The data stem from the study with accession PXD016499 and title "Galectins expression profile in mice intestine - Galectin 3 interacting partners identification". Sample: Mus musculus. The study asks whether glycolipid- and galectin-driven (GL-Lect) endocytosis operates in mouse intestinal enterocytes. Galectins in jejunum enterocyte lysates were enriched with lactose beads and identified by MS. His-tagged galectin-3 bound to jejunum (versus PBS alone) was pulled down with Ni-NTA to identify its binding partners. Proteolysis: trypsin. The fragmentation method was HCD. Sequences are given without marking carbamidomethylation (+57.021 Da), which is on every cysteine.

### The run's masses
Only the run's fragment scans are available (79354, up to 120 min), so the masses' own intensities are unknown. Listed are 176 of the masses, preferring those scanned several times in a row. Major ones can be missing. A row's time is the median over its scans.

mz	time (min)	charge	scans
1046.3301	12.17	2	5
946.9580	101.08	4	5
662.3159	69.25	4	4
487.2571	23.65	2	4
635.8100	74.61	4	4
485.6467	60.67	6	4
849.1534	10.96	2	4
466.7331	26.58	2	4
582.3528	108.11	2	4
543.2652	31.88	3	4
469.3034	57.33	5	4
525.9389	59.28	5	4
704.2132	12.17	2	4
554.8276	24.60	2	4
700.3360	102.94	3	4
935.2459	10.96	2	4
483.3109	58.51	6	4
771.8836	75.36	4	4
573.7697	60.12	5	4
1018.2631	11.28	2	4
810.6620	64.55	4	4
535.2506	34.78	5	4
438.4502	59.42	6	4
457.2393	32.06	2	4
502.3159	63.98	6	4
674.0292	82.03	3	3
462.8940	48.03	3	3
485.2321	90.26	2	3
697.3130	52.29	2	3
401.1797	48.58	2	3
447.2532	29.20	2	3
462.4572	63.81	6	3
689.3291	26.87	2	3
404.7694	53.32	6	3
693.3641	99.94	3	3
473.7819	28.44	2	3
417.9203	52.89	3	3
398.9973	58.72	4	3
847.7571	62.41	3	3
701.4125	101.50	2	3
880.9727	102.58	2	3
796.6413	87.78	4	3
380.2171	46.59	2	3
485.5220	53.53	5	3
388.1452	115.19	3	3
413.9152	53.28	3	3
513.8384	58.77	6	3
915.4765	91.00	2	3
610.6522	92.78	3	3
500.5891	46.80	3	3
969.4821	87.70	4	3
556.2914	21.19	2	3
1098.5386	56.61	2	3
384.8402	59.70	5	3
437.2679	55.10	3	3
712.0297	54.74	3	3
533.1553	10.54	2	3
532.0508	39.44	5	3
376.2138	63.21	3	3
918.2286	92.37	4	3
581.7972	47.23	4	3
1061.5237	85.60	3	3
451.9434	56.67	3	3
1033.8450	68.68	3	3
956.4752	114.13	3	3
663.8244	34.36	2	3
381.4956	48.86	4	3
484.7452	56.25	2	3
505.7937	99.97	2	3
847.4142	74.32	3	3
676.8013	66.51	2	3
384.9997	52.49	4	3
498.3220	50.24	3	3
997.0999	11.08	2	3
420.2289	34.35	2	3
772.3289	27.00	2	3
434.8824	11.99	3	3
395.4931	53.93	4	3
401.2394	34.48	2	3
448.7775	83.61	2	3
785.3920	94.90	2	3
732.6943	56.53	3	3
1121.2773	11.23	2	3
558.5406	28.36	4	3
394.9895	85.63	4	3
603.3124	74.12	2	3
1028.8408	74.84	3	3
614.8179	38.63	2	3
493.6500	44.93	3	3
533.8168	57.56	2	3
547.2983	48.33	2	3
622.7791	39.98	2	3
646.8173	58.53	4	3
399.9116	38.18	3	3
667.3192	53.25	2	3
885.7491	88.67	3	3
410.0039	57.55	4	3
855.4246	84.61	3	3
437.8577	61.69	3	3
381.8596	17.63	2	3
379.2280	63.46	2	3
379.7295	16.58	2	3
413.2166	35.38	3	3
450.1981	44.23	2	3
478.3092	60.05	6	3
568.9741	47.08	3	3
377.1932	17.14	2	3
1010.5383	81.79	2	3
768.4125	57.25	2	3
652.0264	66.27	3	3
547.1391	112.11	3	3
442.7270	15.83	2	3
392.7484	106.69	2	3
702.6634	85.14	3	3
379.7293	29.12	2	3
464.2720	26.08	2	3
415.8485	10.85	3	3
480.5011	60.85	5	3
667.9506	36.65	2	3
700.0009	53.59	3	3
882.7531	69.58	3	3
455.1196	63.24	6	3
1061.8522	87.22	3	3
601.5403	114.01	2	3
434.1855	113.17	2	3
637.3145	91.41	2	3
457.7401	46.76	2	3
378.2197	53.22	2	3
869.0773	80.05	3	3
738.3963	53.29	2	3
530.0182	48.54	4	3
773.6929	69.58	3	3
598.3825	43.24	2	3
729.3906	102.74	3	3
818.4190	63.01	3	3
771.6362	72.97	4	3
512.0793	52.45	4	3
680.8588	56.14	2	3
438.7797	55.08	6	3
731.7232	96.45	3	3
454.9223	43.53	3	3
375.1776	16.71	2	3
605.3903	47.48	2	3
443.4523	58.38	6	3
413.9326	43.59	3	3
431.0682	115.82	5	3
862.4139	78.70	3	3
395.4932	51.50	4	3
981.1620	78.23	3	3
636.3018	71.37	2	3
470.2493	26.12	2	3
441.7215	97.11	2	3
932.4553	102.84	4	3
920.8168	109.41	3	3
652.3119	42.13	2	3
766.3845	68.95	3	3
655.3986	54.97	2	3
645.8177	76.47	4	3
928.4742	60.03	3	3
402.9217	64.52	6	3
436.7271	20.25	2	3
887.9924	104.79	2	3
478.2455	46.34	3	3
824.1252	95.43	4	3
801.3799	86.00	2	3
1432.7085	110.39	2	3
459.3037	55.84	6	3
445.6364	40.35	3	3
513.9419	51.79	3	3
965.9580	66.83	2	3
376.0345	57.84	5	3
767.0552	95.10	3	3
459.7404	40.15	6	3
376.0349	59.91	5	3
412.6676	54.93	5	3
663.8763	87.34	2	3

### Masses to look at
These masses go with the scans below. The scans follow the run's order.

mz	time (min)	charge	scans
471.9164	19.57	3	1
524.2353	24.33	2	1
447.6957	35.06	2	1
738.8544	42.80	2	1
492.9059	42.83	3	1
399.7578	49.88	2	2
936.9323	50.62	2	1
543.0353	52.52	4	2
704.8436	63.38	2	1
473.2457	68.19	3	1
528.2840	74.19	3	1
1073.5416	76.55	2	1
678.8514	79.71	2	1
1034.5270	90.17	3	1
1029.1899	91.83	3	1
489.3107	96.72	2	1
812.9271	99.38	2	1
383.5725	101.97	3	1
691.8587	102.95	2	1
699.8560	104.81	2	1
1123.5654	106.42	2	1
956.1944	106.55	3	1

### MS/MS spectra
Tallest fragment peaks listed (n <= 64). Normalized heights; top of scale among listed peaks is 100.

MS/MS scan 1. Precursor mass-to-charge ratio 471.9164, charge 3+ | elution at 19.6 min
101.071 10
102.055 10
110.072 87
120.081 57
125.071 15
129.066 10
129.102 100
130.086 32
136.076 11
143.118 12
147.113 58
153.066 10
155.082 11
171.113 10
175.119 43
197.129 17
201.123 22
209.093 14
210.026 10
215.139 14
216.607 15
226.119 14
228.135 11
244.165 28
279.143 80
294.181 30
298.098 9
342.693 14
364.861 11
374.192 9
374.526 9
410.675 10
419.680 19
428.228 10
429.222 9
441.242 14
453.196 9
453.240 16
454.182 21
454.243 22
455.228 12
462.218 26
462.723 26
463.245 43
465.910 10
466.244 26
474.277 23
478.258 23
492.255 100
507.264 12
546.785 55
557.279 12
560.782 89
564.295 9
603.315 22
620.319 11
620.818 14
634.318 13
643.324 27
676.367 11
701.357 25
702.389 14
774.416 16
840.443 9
Ranked matches: {"RREDQGLQHFK": "99%"}
Identified fragments:
101.071 10 immonium Q
102.055 10 immonium E
110.072 87 immonium H
120.081 57 immonium F
125.071 15 n/a
129.066 10 n/a
129.102 100 y1-H2O
130.086 32 y1-NH3
136.076 11 n/a
143.118 12 internal GL-CO
147.113 58 y1
153.066 10 n/a
155.082 11 n/a
171.113 10 internal GL
175.119 43 n/a
197.129 17 n/a
201.123 22 n/a
209.093 14 n/a
210.026 10 n/a
215.139 14 n/a
216.607 15 n/a
226.119 14 n/a
228.135 11 n/a
244.165 28 n/a
279.143 80 b4^2
294.181 30 y2
298.098 9 n/a
342.693 14 n/a
364.861 11 n/a
374.192 9 n/a
374.526 9 n/a
410.675 10 n/a
419.680 19 n/a
428.228 10 b7^2
429.222 9 n/a
441.242 14 n/a
453.196 9 n/a
453.240 16 n/a
454.182 21 n/a
454.243 22 n/a
455.228 12 n/a
462.218 26 n/a
462.723 26 n/a
463.245 43 n/a
465.910 10 precursor-H2O^3
466.244 26 precursor-NH3^3
474.277 23 n/a
478.258 23 n/a
492.255 100 b8^2
507.264 12 n/a
546.785 55 n/a
557.279 12 b4
560.782 89 b9^2
564.295 9 n/a
603.315 22 n/a
620.319 11 y10-H2O^2
620.818 14 y10-H2O^2 M+1
634.318 13 b10^2
643.324 27 n/a
676.367 11 n/a
701.357 25 n/a
702.389 14 n/a
774.416 16 n/a
840.443 9 y7-NH3

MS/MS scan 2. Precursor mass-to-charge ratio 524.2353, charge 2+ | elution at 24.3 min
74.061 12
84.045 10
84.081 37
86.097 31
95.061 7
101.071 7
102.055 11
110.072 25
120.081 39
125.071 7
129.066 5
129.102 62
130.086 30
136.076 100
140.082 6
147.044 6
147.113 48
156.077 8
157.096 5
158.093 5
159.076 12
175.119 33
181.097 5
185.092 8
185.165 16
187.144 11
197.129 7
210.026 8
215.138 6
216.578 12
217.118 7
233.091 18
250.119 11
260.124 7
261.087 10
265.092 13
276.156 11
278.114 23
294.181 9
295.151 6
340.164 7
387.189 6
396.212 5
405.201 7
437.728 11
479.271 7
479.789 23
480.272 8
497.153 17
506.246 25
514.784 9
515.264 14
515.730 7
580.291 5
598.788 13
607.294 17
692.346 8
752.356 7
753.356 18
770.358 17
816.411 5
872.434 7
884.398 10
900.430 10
Ranked matches: {"YNYTTEEK": "99%"}
Identified fragments:
74.061 12 immonium T
84.045 10 immonium E-H2O
84.081 37 immonium K-NH3
86.097 31 n/a
95.061 7 n/a
101.071 7 n/a
102.055 11 immonium E
110.072 25 n/a
120.081 39 n/a
125.071 7 n/a
129.066 5 n/a
129.102 62 y1-H2O
130.086 30 y1-NH3
136.076 100 immonium Y
140.082 6 n/a
147.044 6 n/a
147.113 48 y1
156.077 8 n/a
157.096 5 n/a
158.093 5 n/a
159.076 12 n/a
175.119 33 n/a
181.097 5 n/a
185.092 8 n/a
185.165 16 n/a
187.144 11 n/a
197.129 7 n/a
210.026 8 n/a
215.138 6 n/a
216.578 12 n/a
217.118 7 n/a
233.091 18 n/a
250.119 11 a2
260.124 7 n/a
261.087 10 b2-NH3
265.092 13 n/a
276.156 11 y2
278.114 23 b2
294.181 9 n/a
295.151 6 n/a
340.164 7 n/a
387.189 6 y3-H2O
396.212 5 n/a
405.201 7 y3
437.728 11 n/a
479.271 7 n/a
479.789 23 n/a
480.272 8 n/a
497.153 17 n/a
506.246 25 y4
514.784 9 n/a
515.264 14 n/a
515.730 7 n/a
580.291 5 n/a
598.788 13 n/a
607.294 17 y5
692.346 8 n/a
752.356 7 n/a
753.356 18 n/a
770.358 17 y6
816.411 5 n/a
872.434 7 n/a
884.398 10 y7
900.430 10 n/a

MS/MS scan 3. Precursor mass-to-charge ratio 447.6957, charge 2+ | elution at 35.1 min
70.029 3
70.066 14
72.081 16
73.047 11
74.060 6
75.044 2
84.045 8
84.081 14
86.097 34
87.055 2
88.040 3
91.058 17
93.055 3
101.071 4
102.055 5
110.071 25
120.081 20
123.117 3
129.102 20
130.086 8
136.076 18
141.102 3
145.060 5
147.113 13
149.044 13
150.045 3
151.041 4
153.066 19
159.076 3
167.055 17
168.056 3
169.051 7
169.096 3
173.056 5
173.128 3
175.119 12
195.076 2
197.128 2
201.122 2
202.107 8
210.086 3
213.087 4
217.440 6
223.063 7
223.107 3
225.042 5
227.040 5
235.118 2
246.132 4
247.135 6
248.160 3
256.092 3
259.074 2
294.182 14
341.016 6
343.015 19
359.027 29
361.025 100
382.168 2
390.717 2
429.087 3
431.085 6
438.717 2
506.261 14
Ranked matches: {"N(+0.98)GTDPDFK": "65%"}
Identified fragments:
70.029 3 n/a
70.066 14 immonium P
72.081 16 n/a
73.047 11 n/a
74.060 6 immonium T
75.044 2 n/a
84.045 8 n/a
84.081 14 immonium K-NH3
86.097 34 n/a
87.055 2 n/a
88.040 3 a1
91.058 17 n/a
93.055 3 n/a
101.071 4 n/a
102.055 5 n/a
110.071 25 n/a
120.081 20 immonium F
123.117 3 n/a
129.102 20 y1-H2O
130.086 8 y1-NH3
136.076 18 n/a
141.102 3 n/a
145.060 5 a2
147.113 13 y1
149.044 13 n/a
150.045 3 n/a
151.041 4 n/a
153.066 19 n/a
159.076 3 n/a
167.055 17 n/a
168.056 3 n/a
169.051 7 n/a
169.096 3 n/a
173.056 5 b2
173.128 3 n/a
175.119 12 n/a
195.076 2 n/a
197.128 2 n/a
201.122 2 n/a
202.107 8 n/a
210.086 3 n/a
213.087 4 n/a
217.440 6 n/a
223.063 7 n/a
223.107 3 n/a
225.042 5 n/a
227.040 5 n/a
235.118 2 n/a
246.132 4 n/a
247.135 6 n/a
248.160 3 n/a
256.092 3 b3-H2O
259.074 2 n/a
294.182 14 y2
341.016 6 n/a
343.015 19 n/a
359.027 29 n/a
361.025 100 n/a
382.168 2 n/a
390.717 2 n/a
429.087 3 n/a
431.085 6 n/a
438.717 2 n/a
506.261 14 y4

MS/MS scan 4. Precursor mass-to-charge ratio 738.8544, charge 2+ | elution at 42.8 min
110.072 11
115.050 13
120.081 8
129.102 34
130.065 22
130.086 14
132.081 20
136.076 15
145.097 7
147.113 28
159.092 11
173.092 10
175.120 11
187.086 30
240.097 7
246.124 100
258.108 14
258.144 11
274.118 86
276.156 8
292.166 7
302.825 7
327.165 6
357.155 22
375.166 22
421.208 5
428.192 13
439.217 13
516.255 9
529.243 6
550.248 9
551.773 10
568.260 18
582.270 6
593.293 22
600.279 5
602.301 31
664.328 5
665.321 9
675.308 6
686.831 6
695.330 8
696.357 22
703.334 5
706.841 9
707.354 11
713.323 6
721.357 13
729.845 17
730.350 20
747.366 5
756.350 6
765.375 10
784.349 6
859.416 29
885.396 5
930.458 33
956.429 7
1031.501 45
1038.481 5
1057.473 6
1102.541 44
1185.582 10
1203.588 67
Ranked matches: {"SWTATAYKEYEK": "99%"}
Identified fragments:
110.072 11 n/a
115.050 13 n/a
120.081 8 n/a
129.102 34 y1-H2O
130.065 22 n/a
130.086 14 y1-NH3
132.081 20 n/a
136.076 15 immonium Y
145.097 7 internal TA-CO
147.113 28 y1
159.092 11 immonium W
173.092 10 internal TA
175.120 11 n/a
187.086 30 n/a
240.097 7 n/a
246.124 100 a2
258.108 14 n/a
258.144 11 y2-H2O
274.118 86 b2
276.156 8 y2
292.166 7 internal YK
302.825 7 n/a
327.165 6 n/a
357.155 22 b3-H2O
375.166 22 b3
421.208 5 y3-H2O
428.192 13 b4-H2O
439.217 13 y3
516.255 9 y8^2
529.243 6 b5-H2O
550.248 9 y4-H2O
551.773 10 y9^2
568.260 18 y4
582.270 6 n/a
593.293 22 y10-H2O^2
600.279 5 b6-H2O
602.301 31 y10^2
664.328 5 n/a
665.321 9 n/a
675.308 6 n/a
686.831 6 n/a
695.330 8 y11^2
696.357 22 y5
703.334 5 n/a
706.841 9 n/a
707.354 11 n/a
713.323 6 n/a
721.357 13 n/a
729.845 17 precursor-H2O^2
730.350 20 precursor-H2O^2 M+1
747.366 5 n/a
756.350 6 n/a
765.375 10 n/a
784.349 6 n/a
859.416 29 y6
885.396 5 n/a
930.458 33 y7
956.429 7 n/a
1031.501 45 y8
1038.481 5 b9
1057.473 6 n/a
1102.541 44 y9
1185.582 10 y10-H2O
1203.588 67 y10

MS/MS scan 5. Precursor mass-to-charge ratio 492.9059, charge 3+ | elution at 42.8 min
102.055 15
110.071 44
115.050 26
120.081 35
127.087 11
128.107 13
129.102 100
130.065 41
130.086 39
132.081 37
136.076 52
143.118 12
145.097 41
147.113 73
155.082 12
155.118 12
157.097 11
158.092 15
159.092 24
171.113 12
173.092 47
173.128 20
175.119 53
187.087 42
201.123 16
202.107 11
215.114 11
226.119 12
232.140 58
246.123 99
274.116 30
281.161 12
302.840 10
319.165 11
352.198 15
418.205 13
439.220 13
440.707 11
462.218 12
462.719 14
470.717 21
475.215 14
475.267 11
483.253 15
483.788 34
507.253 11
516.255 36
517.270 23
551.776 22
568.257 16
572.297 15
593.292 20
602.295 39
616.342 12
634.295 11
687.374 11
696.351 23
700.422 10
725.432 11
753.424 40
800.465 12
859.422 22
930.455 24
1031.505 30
Same neutral mass as scan 4, in a different charge state and at about the same time. The peaks in common include scan 4's y4, y5, y6, y7, y8, y8^2, y9^2 and y10^2.
Ranked matches: {"SWTATAYKEYEK": "99%"}
Identified fragments:
102.055 15 immonium E
110.071 44 n/a
115.050 26 n/a
120.081 35 n/a
127.087 11 n/a
128.107 13 n/a
129.102 100 y1-H2O
130.065 41 n/a
130.086 39 y1-NH3
132.081 37 n/a
136.076 52 immonium Y
143.118 12 n/a
145.097 41 n/a
147.113 73 y1
155.082 12 n/a
155.118 12 n/a
157.097 11 n/a
158.092 15 n/a
159.092 24 immonium W
171.113 12 n/a
173.092 47 n/a
173.128 20 n/a
175.119 53 n/a
187.087 42 n/a
201.123 16 n/a
202.107 11 n/a
215.114 11 n/a
226.119 12 n/a
232.140 58 n/a
246.123 99 a2
274.116 30 b2
281.161 12 n/a
302.840 10 n/a
319.165 11 n/a
352.198 15 n/a
418.205 13 n/a
439.220 13 y3
440.707 11 n/a
462.218 12 n/a
462.719 14 n/a
470.717 21 n/a
475.215 14 n/a
475.267 11 n/a
483.253 15 n/a
483.788 34 n/a
507.253 11 y8-H2O^2
516.255 36 y8^2
517.270 23 n/a
551.776 22 y9^2
568.257 16 y4
572.297 15 n/a
593.292 20 y10-H2O^2
602.295 39 y10^2
616.342 12 n/a
634.295 11 n/a
687.374 11 n/a
696.351 23 y5
700.422 10 n/a
725.432 11 n/a
753.424 40 n/a
800.465 12 n/a
859.422 22 y6
930.455 24 y7
1031.505 30 y8

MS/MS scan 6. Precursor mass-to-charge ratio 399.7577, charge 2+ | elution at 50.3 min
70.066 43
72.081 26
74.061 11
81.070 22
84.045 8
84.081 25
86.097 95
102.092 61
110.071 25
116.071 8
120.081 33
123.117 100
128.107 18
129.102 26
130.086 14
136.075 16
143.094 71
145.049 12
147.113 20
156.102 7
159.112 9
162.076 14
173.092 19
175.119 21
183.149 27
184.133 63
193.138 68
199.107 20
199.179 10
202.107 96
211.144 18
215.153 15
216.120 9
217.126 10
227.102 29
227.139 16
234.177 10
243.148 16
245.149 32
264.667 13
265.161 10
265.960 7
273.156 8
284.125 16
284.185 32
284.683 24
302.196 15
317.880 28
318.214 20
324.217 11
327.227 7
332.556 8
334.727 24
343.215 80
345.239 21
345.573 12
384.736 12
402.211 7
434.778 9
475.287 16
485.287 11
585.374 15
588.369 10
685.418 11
Ranked matches: {"LPITLNK": "60%"}
Identified fragments:
70.066 43 immonium P
72.081 26 n/a
74.061 11 immonium T
81.070 22 n/a
84.045 8 n/a
84.081 25 immonium K-NH3
86.097 95 immonium L/I
102.092 61 n/a
110.071 25 n/a
116.071 8 n/a
120.081 33 n/a
123.117 100 n/a
128.107 18 n/a
129.102 26 y1-H2O
130.086 14 y1-NH3
136.075 16 n/a
143.094 71 n/a
145.049 12 n/a
147.113 20 y1
156.102 7 n/a
159.112 9 n/a
162.076 14 n/a
173.092 19 n/a
175.119 21 n/a
183.149 27 a2
184.133 63 n/a
193.138 68 n/a
199.107 20 n/a
199.179 10 n/a
202.107 96 n/a
211.144 18 b2
215.153 15 n/a
216.120 9 n/a
217.126 10 n/a
227.102 29 n/a
227.139 16 n/a
234.177 10 n/a
243.148 16 n/a
245.149 32 n/a
264.667 13 n/a
265.161 10 n/a
265.960 7 n/a
273.156 8 n/a
284.125 16 n/a
284.185 32 n/a
284.683 24 n/a
302.196 15 n/a
317.880 28 n/a
318.214 20 n/a
324.217 11 n/a
327.227 7 n/a
332.556 8 n/a
334.727 24 n/a
343.215 80 y6^2
345.239 21 n/a
345.573 12 n/a
384.736 12 n/a
402.211 7 n/a
434.778 9 n/a
475.287 16 y4
485.287 11 n/a
585.374 15 n/a
588.369 10 y5
685.418 11 y6

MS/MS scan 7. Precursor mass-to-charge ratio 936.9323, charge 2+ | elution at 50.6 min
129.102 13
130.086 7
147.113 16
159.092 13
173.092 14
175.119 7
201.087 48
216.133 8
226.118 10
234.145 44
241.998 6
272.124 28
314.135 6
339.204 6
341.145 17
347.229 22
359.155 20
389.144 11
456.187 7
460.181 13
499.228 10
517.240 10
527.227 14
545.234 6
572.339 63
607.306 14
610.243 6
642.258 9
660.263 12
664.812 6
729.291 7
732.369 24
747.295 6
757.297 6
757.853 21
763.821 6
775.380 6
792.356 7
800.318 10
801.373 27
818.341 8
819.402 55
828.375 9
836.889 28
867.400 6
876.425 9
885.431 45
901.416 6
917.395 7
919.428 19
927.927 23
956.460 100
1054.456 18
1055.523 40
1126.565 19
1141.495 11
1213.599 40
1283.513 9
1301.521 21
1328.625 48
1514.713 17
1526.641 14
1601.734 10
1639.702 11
Ranked matches: {"AEASWDSAVHSCPQLSK": "99%"}
Identified fragments:
129.102 13 y1-H2O
130.086 7 y1-NH3
147.113 16 y1
159.092 13 immonium W
173.092 14 a2
175.119 7 n/a
201.087 48 b2
216.133 8 y2-H2O
226.118 10 internal PQ
234.145 44 y2
241.998 6 n/a
272.124 28 b3
314.135 6 n/a
339.204 6 internal PQL
341.145 17 b4-H2O
347.229 22 y3
359.155 20 b4
389.144 11 internal SWD
456.187 7 n/a
460.181 13 internal ASWD
499.228 10 n/a
517.240 10 a5
527.227 14 b5-H2O
545.234 6 b5
572.339 63 y5
607.306 14 y11^2
610.243 6 n/a
642.258 9 n/a
660.263 12 b6
664.812 6 y12^2
729.291 7 n/a
732.369 24 y6
747.295 6 b7
757.297 6 n/a
757.853 21 y13^2
763.821 6 b14^2
775.380 6 n/a
792.356 7 n/a
800.318 10 b8-H2O
801.373 27 y14^2
818.341 8 n/a
819.402 55 y7
828.375 9 y15-NH3^2
836.889 28 y15^2
867.400 6 n/a
876.425 9 n/a
885.431 45 n/a
901.416 6 y16^2
917.395 7 b9
919.428 19 n/a
927.927 23 precursor-H2O^2
956.460 100 y8
1054.456 18 b10
1055.523 40 y9
1126.565 19 y10
1141.495 11 b11
1213.599 40 y11
1283.513 9 b12-H2O
1301.521 21 b12
1328.625 48 y12
1514.713 17 y13
1526.641 14 b14
1601.734 10 y14
1639.702 11 b15

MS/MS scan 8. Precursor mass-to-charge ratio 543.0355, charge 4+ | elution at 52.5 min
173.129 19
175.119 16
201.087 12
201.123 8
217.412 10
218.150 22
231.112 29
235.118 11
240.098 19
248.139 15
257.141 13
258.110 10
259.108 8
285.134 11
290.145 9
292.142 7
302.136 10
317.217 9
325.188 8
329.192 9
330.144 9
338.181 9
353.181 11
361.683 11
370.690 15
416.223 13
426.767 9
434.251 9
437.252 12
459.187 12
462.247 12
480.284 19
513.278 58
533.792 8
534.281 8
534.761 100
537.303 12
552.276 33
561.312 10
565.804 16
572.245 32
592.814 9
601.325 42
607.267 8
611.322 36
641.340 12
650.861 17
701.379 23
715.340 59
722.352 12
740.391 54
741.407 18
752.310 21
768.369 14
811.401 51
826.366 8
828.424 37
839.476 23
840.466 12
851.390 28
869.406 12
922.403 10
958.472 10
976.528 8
Ranked matches: {"GEFHTPVTVAGPHVVQPSGPR": "99%"}
Identified fragments:
173.129 19 n/a
175.119 16 y1
201.087 12 n/a
201.123 8 n/a
217.412 10 n/a
218.150 22 n/a
231.112 29 n/a
235.118 11 n/a
240.098 19 n/a
248.139 15 y5-H2O^2
257.141 13 y5^2
258.110 10 n/a
259.108 8 n/a
285.134 11 n/a
290.145 9 n/a
292.142 7 internal GPH
302.136 10 n/a
317.217 9 n/a
325.188 8 internal VQP
329.192 9 y3
330.144 9 n/a
338.181 9 n/a
353.181 11 n/a
361.683 11 n/a
370.690 15 n/a
416.223 13 y4
426.767 9 n/a
434.251 9 n/a
437.252 12 n/a
459.187 12 n/a
462.247 12 n/a
480.284 19 n/a
513.278 58 y5
533.792 8 n/a
534.281 8 n/a
534.761 100 n/a
537.303 12 y10^2
552.276 33 n/a
561.312 10 internal PHVVQ
565.804 16 y11^2
572.245 32 b5
592.814 9 y12-NH3^2
601.325 42 y12^2
607.267 8 n/a
611.322 36 n/a
641.340 12 y6
650.861 17 y13^2
701.379 23 y14^2
715.340 59 n/a
722.352 12 n/a
740.391 54 y7
741.407 18 n/a
752.310 21 n/a
768.369 14 b7
811.401 51 n/a
826.366 8 n/a
828.424 37 n/a
839.476 23 y8
840.466 12 n/a
851.390 28 b8-H2O
869.406 12 b8
922.403 10 n/a
958.472 10 n/a
976.528 8 y9

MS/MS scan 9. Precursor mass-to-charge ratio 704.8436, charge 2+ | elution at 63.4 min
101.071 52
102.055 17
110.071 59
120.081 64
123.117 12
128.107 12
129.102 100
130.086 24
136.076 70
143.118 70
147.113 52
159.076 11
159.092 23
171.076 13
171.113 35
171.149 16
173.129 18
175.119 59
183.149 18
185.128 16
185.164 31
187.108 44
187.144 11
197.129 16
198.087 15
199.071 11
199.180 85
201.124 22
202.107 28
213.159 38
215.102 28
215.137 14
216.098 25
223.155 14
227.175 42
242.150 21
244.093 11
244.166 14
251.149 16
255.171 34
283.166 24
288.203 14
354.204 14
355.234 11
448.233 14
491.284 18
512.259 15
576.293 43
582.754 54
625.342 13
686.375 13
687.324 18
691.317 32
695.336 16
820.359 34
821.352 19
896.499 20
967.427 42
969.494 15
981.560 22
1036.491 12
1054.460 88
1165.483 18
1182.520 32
Ranked matches: {"LLQSFEDQCLR": "90%"}
Identified fragments:
101.071 52 immonium Q
102.055 17 immonium E
110.071 59 n/a
120.081 64 immonium F
123.117 12 n/a
128.107 12 n/a
129.102 100 n/a
130.086 24 n/a
136.076 70 n/a
143.118 70 n/a
147.113 52 n/a
159.076 11 n/a
159.092 23 n/a
171.076 13 n/a
171.113 35 n/a
171.149 16 n/a
173.129 18 n/a
175.119 59 y1
183.149 18 n/a
185.128 16 n/a
185.164 31 n/a
187.108 44 n/a
187.144 11 n/a
197.129 16 n/a
198.087 15 n/a
199.071 11 n/a
199.180 85 a2
201.124 22 n/a
202.107 28 n/a
213.159 38 n/a
215.102 28 n/a
215.137 14 n/a
216.098 25 n/a
223.155 14 n/a
227.175 42 b2
242.150 21 n/a
244.093 11 n/a
244.166 14 n/a
251.149 16 n/a
255.171 34 n/a
283.166 24 n/a
288.203 14 y2
354.204 14 n/a
355.234 11 b3
448.233 14 y3
491.284 18 n/a
512.259 15 n/a
576.293 43 y4
582.754 54 y9-H2O^2
625.342 13 n/a
686.375 13 n/a
687.324 18 n/a
691.317 32 y5
695.336 16 n/a
820.359 34 y6
821.352 19 n/a
896.499 20 n/a
967.427 42 y7
969.494 15 n/a
981.560 22 n/a
1036.491 12 n/a
1054.460 88 y8
1165.483 18 y9-NH3
1182.520 32 y9

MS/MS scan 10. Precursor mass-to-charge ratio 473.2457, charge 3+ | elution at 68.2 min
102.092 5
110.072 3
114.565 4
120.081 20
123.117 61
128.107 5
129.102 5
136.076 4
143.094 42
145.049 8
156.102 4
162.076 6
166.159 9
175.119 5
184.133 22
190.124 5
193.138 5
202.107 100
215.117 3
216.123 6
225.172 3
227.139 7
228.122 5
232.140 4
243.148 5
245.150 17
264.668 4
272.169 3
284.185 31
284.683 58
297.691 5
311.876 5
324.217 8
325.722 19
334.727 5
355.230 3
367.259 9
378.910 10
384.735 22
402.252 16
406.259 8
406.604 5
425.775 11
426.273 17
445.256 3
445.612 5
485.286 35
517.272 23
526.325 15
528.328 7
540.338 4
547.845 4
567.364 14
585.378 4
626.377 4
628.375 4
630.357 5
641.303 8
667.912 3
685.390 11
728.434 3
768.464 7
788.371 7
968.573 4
Ranked matches: {"VAHGEFFIDGLGR": "90%"}
Identified fragments:
102.092 5 n/a
110.072 3 immonium H
114.565 4 n/a
120.081 20 immonium F
123.117 61 n/a
128.107 5 n/a
129.102 5 n/a
136.076 4 n/a
143.094 42 n/a
145.049 8 n/a
156.102 4 n/a
162.076 6 n/a
166.159 9 n/a
175.119 5 y1
184.133 22 n/a
190.124 5 n/a
193.138 5 n/a
202.107 100 n/a
215.117 3 n/a
216.123 6 n/a
225.172 3 n/a
227.139 7 n/a
228.122 5 n/a
232.140 4 y2
243.148 5 n/a
245.150 17 n/a
264.668 4 n/a
272.169 3 n/a
284.185 31 n/a
284.683 58 n/a
297.691 5 n/a
311.876 5 n/a
324.217 8 n/a
325.722 19 n/a
334.727 5 n/a
355.230 3 n/a
367.259 9 n/a
378.910 10 n/a
384.735 22 n/a
402.252 16 n/a
406.259 8 n/a
406.604 5 n/a
425.775 11 n/a
426.273 17 n/a
445.256 3 n/a
445.612 5 n/a
485.286 35 n/a
517.272 23 y5
526.325 15 n/a
528.328 7 n/a
540.338 4 n/a
547.845 4 n/a
567.364 14 n/a
585.378 4 n/a
626.377 4 n/a
628.375 4 n/a
630.357 5 y6
641.303 8 b6
667.912 3 n/a
685.390 11 n/a
728.434 3 n/a
768.464 7 n/a
788.371 7 b7
968.573 4 n/a

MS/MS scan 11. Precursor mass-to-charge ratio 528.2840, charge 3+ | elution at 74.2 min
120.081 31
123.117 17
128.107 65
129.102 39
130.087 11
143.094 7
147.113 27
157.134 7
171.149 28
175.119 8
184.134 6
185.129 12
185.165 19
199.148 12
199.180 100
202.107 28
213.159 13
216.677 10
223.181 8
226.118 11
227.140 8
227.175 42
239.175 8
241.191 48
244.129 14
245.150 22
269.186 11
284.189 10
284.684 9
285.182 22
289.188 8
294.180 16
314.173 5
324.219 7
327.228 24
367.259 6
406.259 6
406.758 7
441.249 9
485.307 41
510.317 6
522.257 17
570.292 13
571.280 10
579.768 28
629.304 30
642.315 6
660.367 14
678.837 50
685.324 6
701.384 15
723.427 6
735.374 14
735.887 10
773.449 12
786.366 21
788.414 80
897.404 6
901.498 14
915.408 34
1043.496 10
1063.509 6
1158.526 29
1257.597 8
Ranked matches: {"LLVVDKETDEFFK": "99%"}
Identified fragments:
120.081 31 immonium F
123.117 17 n/a
128.107 65 n/a
129.102 39 y1-H2O
130.087 11 y1-NH3
143.094 7 n/a
147.113 27 y1
157.134 7 n/a
171.149 28 n/a
175.119 8 n/a
184.134 6 n/a
185.129 12 n/a
185.165 19 internal LV-CO
199.148 12 n/a
199.180 100 a2
202.107 28 n/a
213.159 13 internal LV
216.677 10 n/a
223.181 8 n/a
226.118 11 n/a
227.140 8 n/a
227.175 42 b2
239.175 8 n/a
241.191 48 n/a
244.129 14 internal DK
245.150 22 n/a
269.186 11 n/a
284.189 10 n/a
284.684 9 n/a
285.182 22 n/a
289.188 8 n/a
294.180 16 y2
314.173 5 internal VVD
324.219 7 n/a
327.228 24 n/a
367.259 6 n/a
406.259 6 n/a
406.758 7 n/a
441.249 9 y3
485.307 41 n/a
510.317 6 n/a
522.257 17 y8^2
570.292 13 y4
571.280 10 n/a
579.768 28 y9^2
629.304 30 y10^2
642.315 6 n/a
660.367 14 n/a
678.837 50 y11^2
685.324 6 y5
701.384 15 n/a
723.427 6 n/a
735.374 14 y12^2
735.887 10 n/a
773.449 12 n/a
786.366 21 y6
788.414 80 n/a
897.404 6 y7-H2O
901.498 14 n/a
915.408 34 y7
1043.496 10 y8
1063.509 6 n/a
1158.526 29 y9
1257.597 8 y10

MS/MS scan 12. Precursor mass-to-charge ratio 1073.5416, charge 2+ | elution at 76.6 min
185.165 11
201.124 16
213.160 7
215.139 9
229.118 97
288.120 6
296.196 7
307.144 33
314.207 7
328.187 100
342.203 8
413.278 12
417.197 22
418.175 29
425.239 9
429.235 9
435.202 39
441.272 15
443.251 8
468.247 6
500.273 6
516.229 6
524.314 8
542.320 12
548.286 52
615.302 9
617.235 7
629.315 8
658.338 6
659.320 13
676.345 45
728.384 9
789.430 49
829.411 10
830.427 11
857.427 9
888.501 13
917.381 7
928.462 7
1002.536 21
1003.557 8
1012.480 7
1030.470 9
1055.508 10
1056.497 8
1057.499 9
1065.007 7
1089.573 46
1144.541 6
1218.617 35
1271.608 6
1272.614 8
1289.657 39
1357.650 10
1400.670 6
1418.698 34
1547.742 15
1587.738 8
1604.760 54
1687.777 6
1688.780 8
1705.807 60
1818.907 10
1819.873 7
Ranked matches: {"VEVITGEEAESNVLQIQCK": "99%"}
Identified fragments:
185.165 11 internal VI-CO
201.124 16 a2
213.160 7 internal VI
215.139 9 internal IT
229.118 97 b2
288.120 6 internal TGE
296.196 7 internal VIT-H2O
307.144 33 y2
314.207 7 internal VIT
328.187 100 b3
342.203 8 internal EVI
413.278 12 a4
417.197 22 n/a
418.175 29 y3-NH3
425.239 9 n/a
429.235 9 n/a
435.202 39 y3
441.272 15 b4
443.251 8 internal EVIT
468.247 6 n/a
500.273 6 n/a
516.229 6 n/a
524.314 8 b5-H2O
542.320 12 b5
548.286 52 y4
615.302 9 n/a
617.235 7 n/a
629.315 8 n/a
658.338 6 n/a
659.320 13 y5-NH3
676.345 45 y5
728.384 9 b7
789.430 49 y6
829.411 10 n/a
830.427 11 n/a
857.427 9 b8
888.501 13 y7
917.381 7 n/a
928.462 7 b9
1002.536 21 y8
1003.557 8 n/a
1012.480 7 n/a
1030.470 9 n/a
1055.508 10 n/a
1056.497 8 n/a
1057.499 9 b10
1065.007 7 n/a
1089.573 46 y9
1144.541 6 b11
1218.617 35 y10
1271.608 6 n/a
1272.614 8 n/a
1289.657 39 y11
1357.650 10 b13
1400.670 6 n/a
1418.698 34 y12
1547.742 15 y13
1587.738 8 y14-NH3
1604.760 54 y14
1687.777 6 n/a
1688.780 8 y15-NH3
1705.807 60 y15
1818.907 10 y16
1819.873 7 n/a

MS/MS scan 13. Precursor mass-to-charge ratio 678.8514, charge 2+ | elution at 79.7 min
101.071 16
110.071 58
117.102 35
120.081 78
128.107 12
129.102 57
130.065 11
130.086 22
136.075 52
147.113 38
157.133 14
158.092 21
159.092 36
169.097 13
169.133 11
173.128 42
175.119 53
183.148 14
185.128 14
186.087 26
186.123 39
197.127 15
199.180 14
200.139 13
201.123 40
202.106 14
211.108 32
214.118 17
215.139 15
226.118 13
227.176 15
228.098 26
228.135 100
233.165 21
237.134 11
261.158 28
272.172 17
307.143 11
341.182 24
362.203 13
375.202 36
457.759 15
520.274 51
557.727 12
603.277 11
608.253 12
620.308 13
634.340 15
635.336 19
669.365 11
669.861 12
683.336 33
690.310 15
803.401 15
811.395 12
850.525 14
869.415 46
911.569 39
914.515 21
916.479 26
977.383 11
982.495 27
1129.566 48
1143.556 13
Ranked matches: {"VQFLWYGTTNK": "99%"}
Identified fragments:
101.071 16 immonium Q
110.071 58 n/a
117.102 35 n/a
120.081 78 immonium F
128.107 12 n/a
129.102 57 y1-H2O
130.065 11 n/a
130.086 22 y1-NH3
136.075 52 immonium Y
147.113 38 y1
157.133 14 n/a
158.092 21 n/a
159.092 36 immonium W
169.097 13 n/a
169.133 11 n/a
173.128 42 n/a
175.119 53 n/a
183.148 14 n/a
185.128 14 n/a
186.087 26 n/a
186.123 39 n/a
197.127 15 n/a
199.180 14 n/a
200.139 13 a2
201.123 40 n/a
202.106 14 n/a
211.108 32 b2-NH3
214.118 17 n/a
215.139 15 n/a
226.118 13 n/a
227.176 15 n/a
228.098 26 n/a
228.135 100 b2
233.165 21 n/a
237.134 11 n/a
261.158 28 y2
272.172 17 n/a
307.143 11 n/a
341.182 24 n/a
362.203 13 y3
375.202 36 b3
457.759 15 n/a
520.274 51 y5
557.727 12 n/a
603.277 11 n/a
608.253 12 n/a
620.308 13 y10-H2O^2
634.340 15 n/a
635.336 19 n/a
669.365 11 n/a
669.861 12 n/a
683.336 33 y6
690.310 15 n/a
803.401 15 n/a
811.395 12 n/a
850.525 14 n/a
869.415 46 y7
911.569 39 n/a
914.515 21 n/a
916.479 26 n/a
977.383 11 n/a
982.495 27 y8
1129.566 48 y9
1143.556 13 n/a

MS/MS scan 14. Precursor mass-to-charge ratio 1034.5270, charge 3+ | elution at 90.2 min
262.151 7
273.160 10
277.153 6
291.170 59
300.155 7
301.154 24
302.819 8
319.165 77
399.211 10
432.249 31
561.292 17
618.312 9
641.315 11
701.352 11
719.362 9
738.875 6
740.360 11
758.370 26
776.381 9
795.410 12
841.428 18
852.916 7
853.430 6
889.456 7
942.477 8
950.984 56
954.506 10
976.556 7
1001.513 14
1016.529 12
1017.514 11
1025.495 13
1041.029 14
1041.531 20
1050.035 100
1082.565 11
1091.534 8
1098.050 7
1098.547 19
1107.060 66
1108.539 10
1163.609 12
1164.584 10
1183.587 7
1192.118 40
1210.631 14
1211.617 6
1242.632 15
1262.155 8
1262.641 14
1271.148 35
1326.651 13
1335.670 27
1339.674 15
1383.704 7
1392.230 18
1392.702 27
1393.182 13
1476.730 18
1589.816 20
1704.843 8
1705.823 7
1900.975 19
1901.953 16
Ranked matches: {"(+42.01)-LYLEGTGINPTPVDLHEQQLSLNQHSR": "85%"}
Identified fragments:
262.151 7 y2
273.160 10 n/a
277.153 6 internal YL
291.170 59 a2
300.155 7 internal LEG
301.154 24 b2-H2O
302.819 8 n/a
319.165 77 b2
399.211 10 y3
432.249 31 b3
561.292 17 b4
618.312 9 b5
641.315 11 y5
701.352 11 b6-H2O
719.362 9 b6
738.875 6 y12^2
740.360 11 n/a
758.370 26 b7-H2O
776.381 9 b7
795.410 12 y13^2
841.428 18 y7
852.916 7 y14^2
853.430 6 n/a
889.456 7 b8
942.477 8 y16-NH3^2
950.984 56 y16^2
954.506 10 y8
976.556 7 n/a
1001.513 14 y17^2
1016.529 12 n/a
1017.514 11 n/a
1025.495 13 n/a
1041.029 14 y18-H2O^2
1041.531 20 y18-NH3^2
1050.035 100 y18^2
1082.565 11 y9
1091.534 8 n/a
1098.050 7 y19-H2O^2
1098.547 19 y19-NH3^2
1107.060 66 y19^2
1108.539 10 n/a
1163.609 12 y20^2
1164.584 10 n/a
1183.587 7 b11-H2O
1192.118 40 y21^2
1210.631 14 y10
1211.617 6 n/a
1242.632 15 y22^2
1262.155 8 y23-H2O^2
1262.641 14 y23-NH3^2
1271.148 35 y23^2
1326.651 13 y24-H2O^2
1335.670 27 y24^2
1339.674 15 y11
1383.704 7 y25-NH3^2
1392.230 18 n/a
1392.702 27 n/a
1393.182 13 n/a
1476.730 18 y12
1589.816 20 y13
1704.843 8 y14
1705.823 7 n/a
1900.975 19 y16
1901.953 16 n/a

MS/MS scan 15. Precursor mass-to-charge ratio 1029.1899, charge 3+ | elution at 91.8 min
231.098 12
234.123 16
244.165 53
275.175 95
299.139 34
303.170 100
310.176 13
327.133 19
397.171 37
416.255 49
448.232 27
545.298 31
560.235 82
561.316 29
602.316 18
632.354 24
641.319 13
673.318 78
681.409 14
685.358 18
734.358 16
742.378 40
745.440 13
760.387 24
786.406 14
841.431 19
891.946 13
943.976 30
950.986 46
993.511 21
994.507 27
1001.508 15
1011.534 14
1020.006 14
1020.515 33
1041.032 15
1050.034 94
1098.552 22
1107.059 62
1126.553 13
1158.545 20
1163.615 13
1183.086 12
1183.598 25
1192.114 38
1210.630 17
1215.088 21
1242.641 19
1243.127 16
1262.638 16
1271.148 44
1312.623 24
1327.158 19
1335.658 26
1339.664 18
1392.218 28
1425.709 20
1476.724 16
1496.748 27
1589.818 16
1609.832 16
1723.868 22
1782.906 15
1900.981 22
Relative to scan 14, this peptide measures about 16.01 Da lighter. The peaks in common include scan 14's y17^2, y18^2, y19^2, y20^2, y21^2, y22^2, y23^2 and y24^2. Moved by the same mass: that scan's b5 to 602.316, b7 to 760.387.
Ranked matches: {"(+26.02)-LYLEGTGINPTPVDLHEQQLSLNQHSR": "85%"}
Identified fragments:
231.098 12 n/a
234.123 16 n/a
244.165 53 n/a
275.175 95 a2
299.139 34 n/a
303.170 100 b2
310.176 13 n/a
327.133 19 n/a
397.171 37 n/a
416.255 49 b3
448.232 27 n/a
545.298 31 b4
560.235 82 n/a
561.316 29 n/a
602.316 18 b5
632.354 24 n/a
641.319 13 y5
673.318 78 n/a
681.409 14 n/a
685.358 18 b6-H2O
734.358 16 n/a
742.378 40 b7-H2O
745.440 13 n/a
760.387 24 b7
786.406 14 y13-H2O^2
841.431 19 y7
891.946 13 n/a
943.976 30 n/a
950.986 46 y16^2
993.511 21 b18-H2O^2
994.507 27 n/a
1001.508 15 y17^2
1011.534 14 n/a
1020.006 14 n/a
1020.515 33 n/a
1041.032 15 y18-H2O^2
1050.034 94 y18^2
1098.552 22 y19-NH3^2
1107.059 62 y19^2
1126.553 13 n/a
1158.545 20 n/a
1163.615 13 y20^2
1183.086 12 y21-H2O^2
1183.598 25 y21-NH3^2
1192.114 38 y21^2
1210.630 17 y10
1215.088 21 n/a
1242.641 19 y22^2
1243.127 16 n/a
1262.638 16 y23-NH3^2
1271.148 44 y23^2
1312.623 24 n/a
1327.158 19 y24-NH3^2
1335.658 26 y24^2
1339.664 18 y11
1392.218 28 y25^2
1425.709 20 n/a
1476.724 16 y12
1496.748 27 b14
1589.818 16 y13
1609.832 16 b15
1723.868 22 n/a
1782.906 15 n/a
1900.981 22 y16

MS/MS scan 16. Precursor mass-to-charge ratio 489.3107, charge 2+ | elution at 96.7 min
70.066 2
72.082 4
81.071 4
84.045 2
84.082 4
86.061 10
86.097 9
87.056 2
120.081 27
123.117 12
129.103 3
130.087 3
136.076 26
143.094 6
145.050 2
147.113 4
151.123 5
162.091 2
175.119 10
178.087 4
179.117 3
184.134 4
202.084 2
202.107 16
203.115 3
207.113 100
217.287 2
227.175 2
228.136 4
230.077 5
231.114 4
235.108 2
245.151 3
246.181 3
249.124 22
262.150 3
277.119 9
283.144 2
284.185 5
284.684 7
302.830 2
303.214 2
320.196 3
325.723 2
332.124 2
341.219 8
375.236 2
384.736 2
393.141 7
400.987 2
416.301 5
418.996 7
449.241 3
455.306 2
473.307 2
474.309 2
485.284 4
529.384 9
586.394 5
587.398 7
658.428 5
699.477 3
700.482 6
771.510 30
Ranked matches: {"VSYVLLRK": "90%"}
Identified fragments:
70.066 2 n/a
72.082 4 immonium V
81.071 4 n/a
84.045 2 n/a
84.082 4 immonium K-NH3
86.061 10 n/a
86.097 9 immonium L/I
87.056 2 n/a
120.081 27 n/a
123.117 12 n/a
129.103 3 y1-H2O
130.087 3 y1-NH3
136.076 26 immonium Y
143.094 6 n/a
145.050 2 n/a
147.113 4 y1
151.123 5 n/a
162.091 2 n/a
175.119 10 n/a
178.087 4 n/a
179.117 3 n/a
184.134 4 n/a
202.084 2 n/a
202.107 16 n/a
203.115 3 n/a
207.113 100 n/a
217.287 2 n/a
227.175 2 n/a
228.136 4 n/a
230.077 5 n/a
231.114 4 n/a
235.108 2 n/a
245.151 3 n/a
246.181 3 n/a
249.124 22 n/a
262.150 3 n/a
277.119 9 n/a
283.144 2 n/a
284.185 5 n/a
284.684 7 n/a
302.830 2 n/a
303.214 2 y2
320.196 3 n/a
325.723 2 n/a
332.124 2 n/a
341.219 8 n/a
375.236 2 n/a
384.736 2 n/a
393.141 7 n/a
400.987 2 n/a
416.301 5 y3
418.996 7 n/a
449.241 3 b4
455.306 2 n/a
473.307 2 n/a
474.309 2 n/a
485.284 4 n/a
529.384 9 y4
586.394 5 n/a
587.398 7 n/a
658.428 5 n/a
699.477 3 n/a
700.482 6 n/a
771.510 30 n/a

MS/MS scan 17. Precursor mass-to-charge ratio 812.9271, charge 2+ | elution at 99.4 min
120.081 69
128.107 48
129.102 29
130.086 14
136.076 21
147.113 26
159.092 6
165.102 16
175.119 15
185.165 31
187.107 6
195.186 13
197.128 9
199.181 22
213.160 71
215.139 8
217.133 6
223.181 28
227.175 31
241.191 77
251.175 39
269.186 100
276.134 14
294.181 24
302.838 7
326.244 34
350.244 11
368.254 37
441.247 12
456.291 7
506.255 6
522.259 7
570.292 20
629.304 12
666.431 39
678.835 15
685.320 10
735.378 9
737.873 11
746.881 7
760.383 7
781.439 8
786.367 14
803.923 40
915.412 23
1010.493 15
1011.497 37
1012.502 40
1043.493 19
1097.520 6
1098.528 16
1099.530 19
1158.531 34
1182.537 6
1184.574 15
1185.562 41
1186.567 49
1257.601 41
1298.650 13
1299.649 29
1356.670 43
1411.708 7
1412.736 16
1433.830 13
Against scan 11, this peptide measures about 42.01 Da heavier. Shared peaks include scan 11's y6, y7, y8^2, y9, y10, y10^2, y11^2 and y12^2. Moved by the same mass: scan 11's b2 to 269.186.
Ranked matches: {"(+42.01)-LLVVDKETDEFFK": "85%"}
Identified fragments:
120.081 69 immonium F
128.107 48 a1
129.102 29 y1-H2O
130.086 14 y1-NH3
136.076 21 n/a
147.113 26 y1
159.092 6 n/a
165.102 16 n/a
175.119 15 n/a
185.165 31 internal LV-CO
187.107 6 n/a
195.186 13 n/a
197.128 9 n/a
199.181 22 n/a
213.160 71 internal LV
215.139 8 n/a
217.133 6 n/a
223.181 28 n/a
227.175 31 n/a
241.191 77 a2
251.175 39 b2-H2O
269.186 100 b2
276.134 14 n/a
294.181 24 y2
302.838 7 n/a
326.244 34 n/a
350.244 11 b3-H2O
368.254 37 b3
441.247 12 y3
456.291 7 n/a
506.255 6 n/a
522.259 7 y8^2
570.292 20 y4
629.304 12 y10^2
666.431 39 n/a
678.835 15 y11^2
685.320 10 y5
735.378 9 y12^2
737.873 11 n/a
746.881 7 n/a
760.383 7 n/a
781.439 8 n/a
786.367 14 y6
803.923 40 precursor-H2O^2
915.412 23 y7
1010.493 15 n/a
1011.497 37 n/a
1012.502 40 n/a
1043.493 19 n/a
1097.520 6 n/a
1098.528 16 n/a
1099.530 19 n/a
1158.531 34 y9
1182.537 6 n/a
1184.574 15 n/a
1185.562 41 n/a
1186.567 49 n/a
1257.601 41 y10
1298.650 13 n/a
1299.649 29 n/a
1356.670 43 y11
1411.708 7 n/a
1412.736 16 n/a
1433.830 13 n/a

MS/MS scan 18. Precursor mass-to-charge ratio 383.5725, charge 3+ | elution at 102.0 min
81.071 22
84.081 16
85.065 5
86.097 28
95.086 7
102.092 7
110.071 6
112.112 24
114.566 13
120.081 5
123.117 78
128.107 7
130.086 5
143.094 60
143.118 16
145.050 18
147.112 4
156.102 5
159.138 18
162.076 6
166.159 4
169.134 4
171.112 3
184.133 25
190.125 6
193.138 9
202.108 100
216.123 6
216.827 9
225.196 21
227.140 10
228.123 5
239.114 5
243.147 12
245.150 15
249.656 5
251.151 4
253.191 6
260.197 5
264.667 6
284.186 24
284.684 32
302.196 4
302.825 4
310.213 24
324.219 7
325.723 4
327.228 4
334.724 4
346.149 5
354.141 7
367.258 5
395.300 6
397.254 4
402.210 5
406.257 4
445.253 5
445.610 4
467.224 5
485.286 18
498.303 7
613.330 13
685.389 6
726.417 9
Ranked matches: {"(+26.02)-ILGLLDTHLK": "75%"}
Identified fragments:
81.071 22 n/a
84.081 16 immonium K-NH3
85.065 5 n/a
86.097 28 immonium L/I
95.086 7 n/a
102.092 7 n/a
110.071 6 immonium H
112.112 24 a1
114.566 13 n/a
120.081 5 n/a
123.117 78 n/a
128.107 7 n/a
130.086 5 y1-NH3
143.094 60 n/a
143.118 16 n/a
145.050 18 n/a
147.112 4 y1
156.102 5 n/a
159.138 18 n/a
162.076 6 n/a
166.159 4 n/a
169.134 4 n/a
171.112 3 n/a
184.133 25 n/a
190.125 6 n/a
193.138 9 n/a
202.108 100 n/a
216.123 6 n/a
216.827 9 n/a
225.196 21 a2
227.140 10 n/a
228.123 5 n/a
239.114 5 n/a
243.147 12 n/a
245.150 15 n/a
249.656 5 y4^2
251.151 4 n/a
253.191 6 b2
260.197 5 y2
264.667 6 n/a
284.186 24 n/a
284.684 32 n/a
302.196 4 n/a
302.825 4 n/a
310.213 24 b3
324.219 7 n/a
325.723 4 n/a
327.228 4 n/a
334.724 4 n/a
346.149 5 n/a
354.141 7 internal DTH
367.258 5 n/a
395.300 6 n/a
397.254 4 y3
402.210 5 n/a
406.257 4 n/a
445.253 5 n/a
445.610 4 n/a
467.224 5 internal LDTH
485.286 18 n/a
498.303 7 y4
613.330 13 y5
685.389 6 n/a
726.417 9 y6

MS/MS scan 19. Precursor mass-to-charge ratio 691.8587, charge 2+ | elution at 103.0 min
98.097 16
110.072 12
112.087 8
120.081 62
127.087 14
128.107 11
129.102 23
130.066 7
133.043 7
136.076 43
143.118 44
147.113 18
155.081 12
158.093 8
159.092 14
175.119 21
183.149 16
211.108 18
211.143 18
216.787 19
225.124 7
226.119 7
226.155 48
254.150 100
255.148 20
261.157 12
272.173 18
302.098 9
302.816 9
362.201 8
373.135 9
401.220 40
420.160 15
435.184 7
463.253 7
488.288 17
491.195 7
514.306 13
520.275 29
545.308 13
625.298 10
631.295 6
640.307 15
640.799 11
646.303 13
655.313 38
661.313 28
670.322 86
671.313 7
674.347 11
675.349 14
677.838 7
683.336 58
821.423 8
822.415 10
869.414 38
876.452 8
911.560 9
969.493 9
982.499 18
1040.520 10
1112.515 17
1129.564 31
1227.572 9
Relative to scan 13, the neutral mass is about 26.01 Da heavier. Shared peaks include scan 13's y1, y2, y3, y5, y6, y7, y8 and y9. Shifted by that mass: that scan's b2 to 254.150, b3 to 401.220.
Ranked matches: {"(+26.02)-VQFLWYGTTNK": "90%"}
Identified fragments:
98.097 16 a1
110.072 12 n/a
112.087 8 n/a
120.081 62 immonium F
127.087 14 n/a
128.107 11 n/a
129.102 23 y1-H2O
130.066 7 n/a
133.043 7 n/a
136.076 43 immonium Y
143.118 44 n/a
147.113 18 y1
155.081 12 n/a
158.093 8 n/a
159.092 14 immonium W
175.119 21 n/a
183.149 16 n/a
211.108 18 n/a
211.143 18 n/a
216.787 19 n/a
225.124 7 n/a
226.119 7 n/a
226.155 48 a2
254.150 100 b2
255.148 20 n/a
261.157 12 y2
272.173 18 n/a
302.098 9 n/a
302.816 9 n/a
362.201 8 y3
373.135 9 n/a
401.220 40 b3
420.160 15 n/a
435.184 7 n/a
463.253 7 y4
488.288 17 n/a
491.195 7 n/a
514.306 13 b4
520.275 29 y5
545.308 13 n/a
625.298 10 n/a
631.295 6 n/a
640.307 15 n/a
640.799 11 n/a
646.303 13 n/a
655.313 38 n/a
661.313 28 n/a
670.322 86 n/a
671.313 7 n/a
674.347 11 n/a
675.349 14 n/a
677.838 7 n/a
683.336 58 y6
821.423 8 n/a
822.415 10 n/a
869.414 38 y7
876.452 8 n/a
911.560 9 n/a
969.493 9 n/a
982.499 18 y8
1040.520 10 n/a
1112.515 17 n/a
1129.564 31 y9
1227.572 9 n/a

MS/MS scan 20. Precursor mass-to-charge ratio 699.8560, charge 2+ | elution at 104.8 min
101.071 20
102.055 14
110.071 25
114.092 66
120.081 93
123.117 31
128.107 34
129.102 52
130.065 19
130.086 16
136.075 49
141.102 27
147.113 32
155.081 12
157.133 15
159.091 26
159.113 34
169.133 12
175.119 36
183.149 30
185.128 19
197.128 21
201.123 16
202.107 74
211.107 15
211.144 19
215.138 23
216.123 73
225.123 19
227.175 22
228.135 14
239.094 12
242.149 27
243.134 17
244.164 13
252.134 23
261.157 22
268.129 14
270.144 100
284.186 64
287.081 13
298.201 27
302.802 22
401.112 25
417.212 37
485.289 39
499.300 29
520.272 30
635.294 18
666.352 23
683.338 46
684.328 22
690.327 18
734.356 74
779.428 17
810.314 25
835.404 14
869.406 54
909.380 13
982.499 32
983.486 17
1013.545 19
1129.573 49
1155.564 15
Against scan 13, the neutral mass is about 42.01 Da heavier. Shared peaks include that scan's y1, y2, y5, y6, y7, y8 and y9. Moved by the same mass: that scan's b2 to 270.144, b3 to 417.212.
Ranked matches: {"(+42.01)-VQFLWYGTTNK": "85%"}
Identified fragments:
101.071 20 immonium Q
102.055 14 n/a
110.071 25 n/a
114.092 66 a1
120.081 93 immonium F
123.117 31 n/a
128.107 34 n/a
129.102 52 y1-H2O
130.065 19 n/a
130.086 16 y1-NH3
136.075 49 immonium Y
141.102 27 n/a
147.113 32 y1
155.081 12 n/a
157.133 15 n/a
159.091 26 immonium W
159.113 34 n/a
169.133 12 n/a
175.119 36 n/a
183.149 30 n/a
185.128 19 n/a
197.128 21 n/a
201.123 16 n/a
202.107 74 n/a
211.107 15 n/a
211.144 19 n/a
215.138 23 n/a
216.123 73 n/a
225.123 19 n/a
227.175 22 n/a
228.135 14 n/a
239.094 12 n/a
242.149 27 a2
243.134 17 n/a
244.164 13 n/a
252.134 23 b2-H2O
261.157 22 y2
268.129 14 n/a
270.144 100 b2
284.186 64 n/a
287.081 13 n/a
298.201 27 n/a
302.802 22 n/a
401.112 25 n/a
417.212 37 b3
485.289 39 n/a
499.300 29 n/a
520.272 30 y5
635.294 18 n/a
666.352 23 n/a
683.338 46 y6
684.328 22 n/a
690.327 18 n/a
734.356 74 n/a
779.428 17 n/a
810.314 25 n/a
835.404 14 n/a
869.406 54 y7
909.380 13 n/a
982.499 32 y8
983.486 17 n/a
1013.545 19 n/a
1129.573 49 y9
1155.564 15 n/a

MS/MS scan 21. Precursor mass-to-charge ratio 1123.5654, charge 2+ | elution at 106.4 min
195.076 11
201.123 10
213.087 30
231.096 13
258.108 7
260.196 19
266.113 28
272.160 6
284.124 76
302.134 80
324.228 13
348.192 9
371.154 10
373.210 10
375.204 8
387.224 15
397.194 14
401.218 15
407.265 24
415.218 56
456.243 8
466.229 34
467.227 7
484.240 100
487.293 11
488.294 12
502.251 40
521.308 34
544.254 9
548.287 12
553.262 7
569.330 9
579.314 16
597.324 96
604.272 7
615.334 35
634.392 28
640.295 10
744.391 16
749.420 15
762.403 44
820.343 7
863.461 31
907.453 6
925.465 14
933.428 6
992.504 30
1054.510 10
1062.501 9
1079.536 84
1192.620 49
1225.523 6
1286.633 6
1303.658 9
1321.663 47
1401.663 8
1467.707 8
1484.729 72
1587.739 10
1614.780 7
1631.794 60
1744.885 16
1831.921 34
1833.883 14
Ranked matches: {"(+42.01)-STAISLFYELSENDLNFIK": "90%"}
Identified fragments:
195.076 11 n/a
201.123 10 internal IS
213.087 30 b2-H2O
231.096 13 b2
258.108 7 n/a
260.196 19 y2
266.113 28 n/a
272.160 6 internal AIS
284.124 76 b3-H2O
302.134 80 b3
324.228 13 n/a
348.192 9 internal SLF
371.154 10 n/a
373.210 10 internal TAIS
375.204 8 internal LNF
387.224 15 a4
397.194 14 n/a
401.218 15 n/a
407.265 24 y3
415.218 56 b4
456.243 8 n/a
466.229 34 n/a
467.227 7 n/a
484.240 100 b5-H2O
487.293 11 n/a
488.294 12 n/a
502.251 40 b5
521.308 34 y4
544.254 9 n/a
548.287 12 n/a
553.262 7 internal LFYE
569.330 9 n/a
579.314 16 n/a
597.324 96 b6-H2O
604.272 7 n/a
615.334 35 b6
634.392 28 y5
640.295 10 n/a
744.391 16 b7-H2O
749.420 15 y6
762.403 44 b7
820.343 7 n/a
863.461 31 y7
907.453 6 b8-H2O
925.465 14 b8
933.428 6 n/a
992.504 30 y8
1054.510 10 b9
1062.501 9 y9-NH3
1079.536 84 y9
1192.620 49 y10
1225.523 6 n/a
1286.633 6 n/a
1303.658 9 y11-H2O
1321.663 47 y11
1401.663 8 n/a
1467.707 8 y12-NH3
1484.729 72 y12
1587.739 10 n/a
1614.780 7 y13-NH3
1631.794 60 y13
1744.885 16 y14
1831.921 34 y15
1833.883 14 n/a

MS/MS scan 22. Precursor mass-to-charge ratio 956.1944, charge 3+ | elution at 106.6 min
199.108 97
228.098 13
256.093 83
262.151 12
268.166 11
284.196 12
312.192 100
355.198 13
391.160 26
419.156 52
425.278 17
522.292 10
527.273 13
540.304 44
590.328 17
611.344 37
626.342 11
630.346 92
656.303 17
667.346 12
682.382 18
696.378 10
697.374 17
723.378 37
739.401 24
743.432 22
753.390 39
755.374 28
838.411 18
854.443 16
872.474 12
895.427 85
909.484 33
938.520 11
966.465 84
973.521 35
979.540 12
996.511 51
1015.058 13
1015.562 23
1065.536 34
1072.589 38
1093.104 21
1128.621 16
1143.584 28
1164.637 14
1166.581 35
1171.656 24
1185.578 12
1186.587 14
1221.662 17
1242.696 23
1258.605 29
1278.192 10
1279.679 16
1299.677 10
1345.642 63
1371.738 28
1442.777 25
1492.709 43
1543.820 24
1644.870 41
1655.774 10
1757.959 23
Ranked matches: {"(+26.02)-TALLDAAGVASLLTTAEAVVTEIPKEEK": "85%"}
Identified fragments:
199.108 97 b2
228.098 13 n/a
256.093 83 n/a
262.151 12 n/a
268.166 11 n/a
284.196 12 a3
312.192 100 b3
355.198 13 internal PKE
391.160 26 n/a
419.156 52 n/a
425.278 17 b4
522.292 10 b5-H2O
527.273 13 n/a
540.304 44 b5
590.328 17 n/a
611.344 37 b6
626.342 11 n/a
630.346 92 y5
656.303 17 n/a
667.346 12 n/a
682.382 18 b7
696.378 10 n/a
697.374 17 n/a
723.378 37 n/a
739.401 24 b8
743.432 22 y6
753.390 39 n/a
755.374 28 n/a
838.411 18 n/a
854.443 16 n/a
872.474 12 y7
895.427 85 n/a
909.484 33 n/a
938.520 11 n/a
966.465 84 n/a
973.521 35 y8
979.540 12 y18^2
996.511 51 n/a
1015.058 13 y19^2
1015.562 23 y19^2 M+1
1065.536 34 n/a
1072.589 38 y9
1093.104 21 y21^2
1128.621 16 y22^2
1143.584 28 n/a
1164.637 14 n/a
1166.581 35 n/a
1171.656 24 y10
1185.578 12 n/a
1186.587 14 n/a
1221.662 17 y24^2
1242.696 23 y11
1258.605 29 n/a
1278.192 10 y25^2
1279.679 16 n/a
1299.677 10 n/a
1345.642 63 n/a
1371.738 28 y12
1442.777 25 y13
1492.709 43 n/a
1543.820 24 y14
1644.870 41 y15
1655.774 10 n/a
1757.959 23 y16

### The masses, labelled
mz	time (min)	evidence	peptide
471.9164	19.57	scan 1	RREDQGLQHFK
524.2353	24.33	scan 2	YNYTTEEK
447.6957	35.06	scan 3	N(+0.98)GTDPDFK (uncertain)
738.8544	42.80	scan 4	SWTATAYKEYEK
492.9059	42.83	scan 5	SWTATAYKEYEK
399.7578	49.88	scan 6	LPITLNK (uncertain)
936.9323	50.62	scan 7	AEASWDSAVHSCPQLSK
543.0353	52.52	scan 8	GEFHTPVTVAGPHVVQPSGPR
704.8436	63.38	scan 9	LLQSFEDQCLR
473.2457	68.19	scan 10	VAHGEFFIDGLGR
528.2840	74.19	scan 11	LLVVDKETDEFFK
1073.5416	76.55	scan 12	VEVITGEEAESNVLQIQCK
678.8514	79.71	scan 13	VQFLWYGTTNK
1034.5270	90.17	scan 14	(+42.01)-LYLEGTGINPTPVDLHEQQLSLNQHSR
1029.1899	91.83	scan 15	(+26.02)-LYLEGTGINPTPVDLHEQQLSLNQHSR
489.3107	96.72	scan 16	VSYVLLRK
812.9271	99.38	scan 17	(+42.01)-LLVVDKETDEFFK
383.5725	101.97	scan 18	(+26.02)-ILGLLDTHLK (uncertain)
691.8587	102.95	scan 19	(+26.02)-VQFLWYGTTNK
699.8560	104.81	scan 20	(+42.01)-VQFLWYGTTNK
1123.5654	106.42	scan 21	(+42.01)-STAISLFYELSENDLNFIK
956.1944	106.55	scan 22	(+26.02)-TALLDAAGVASLLTTAEAVVTEIPKEEK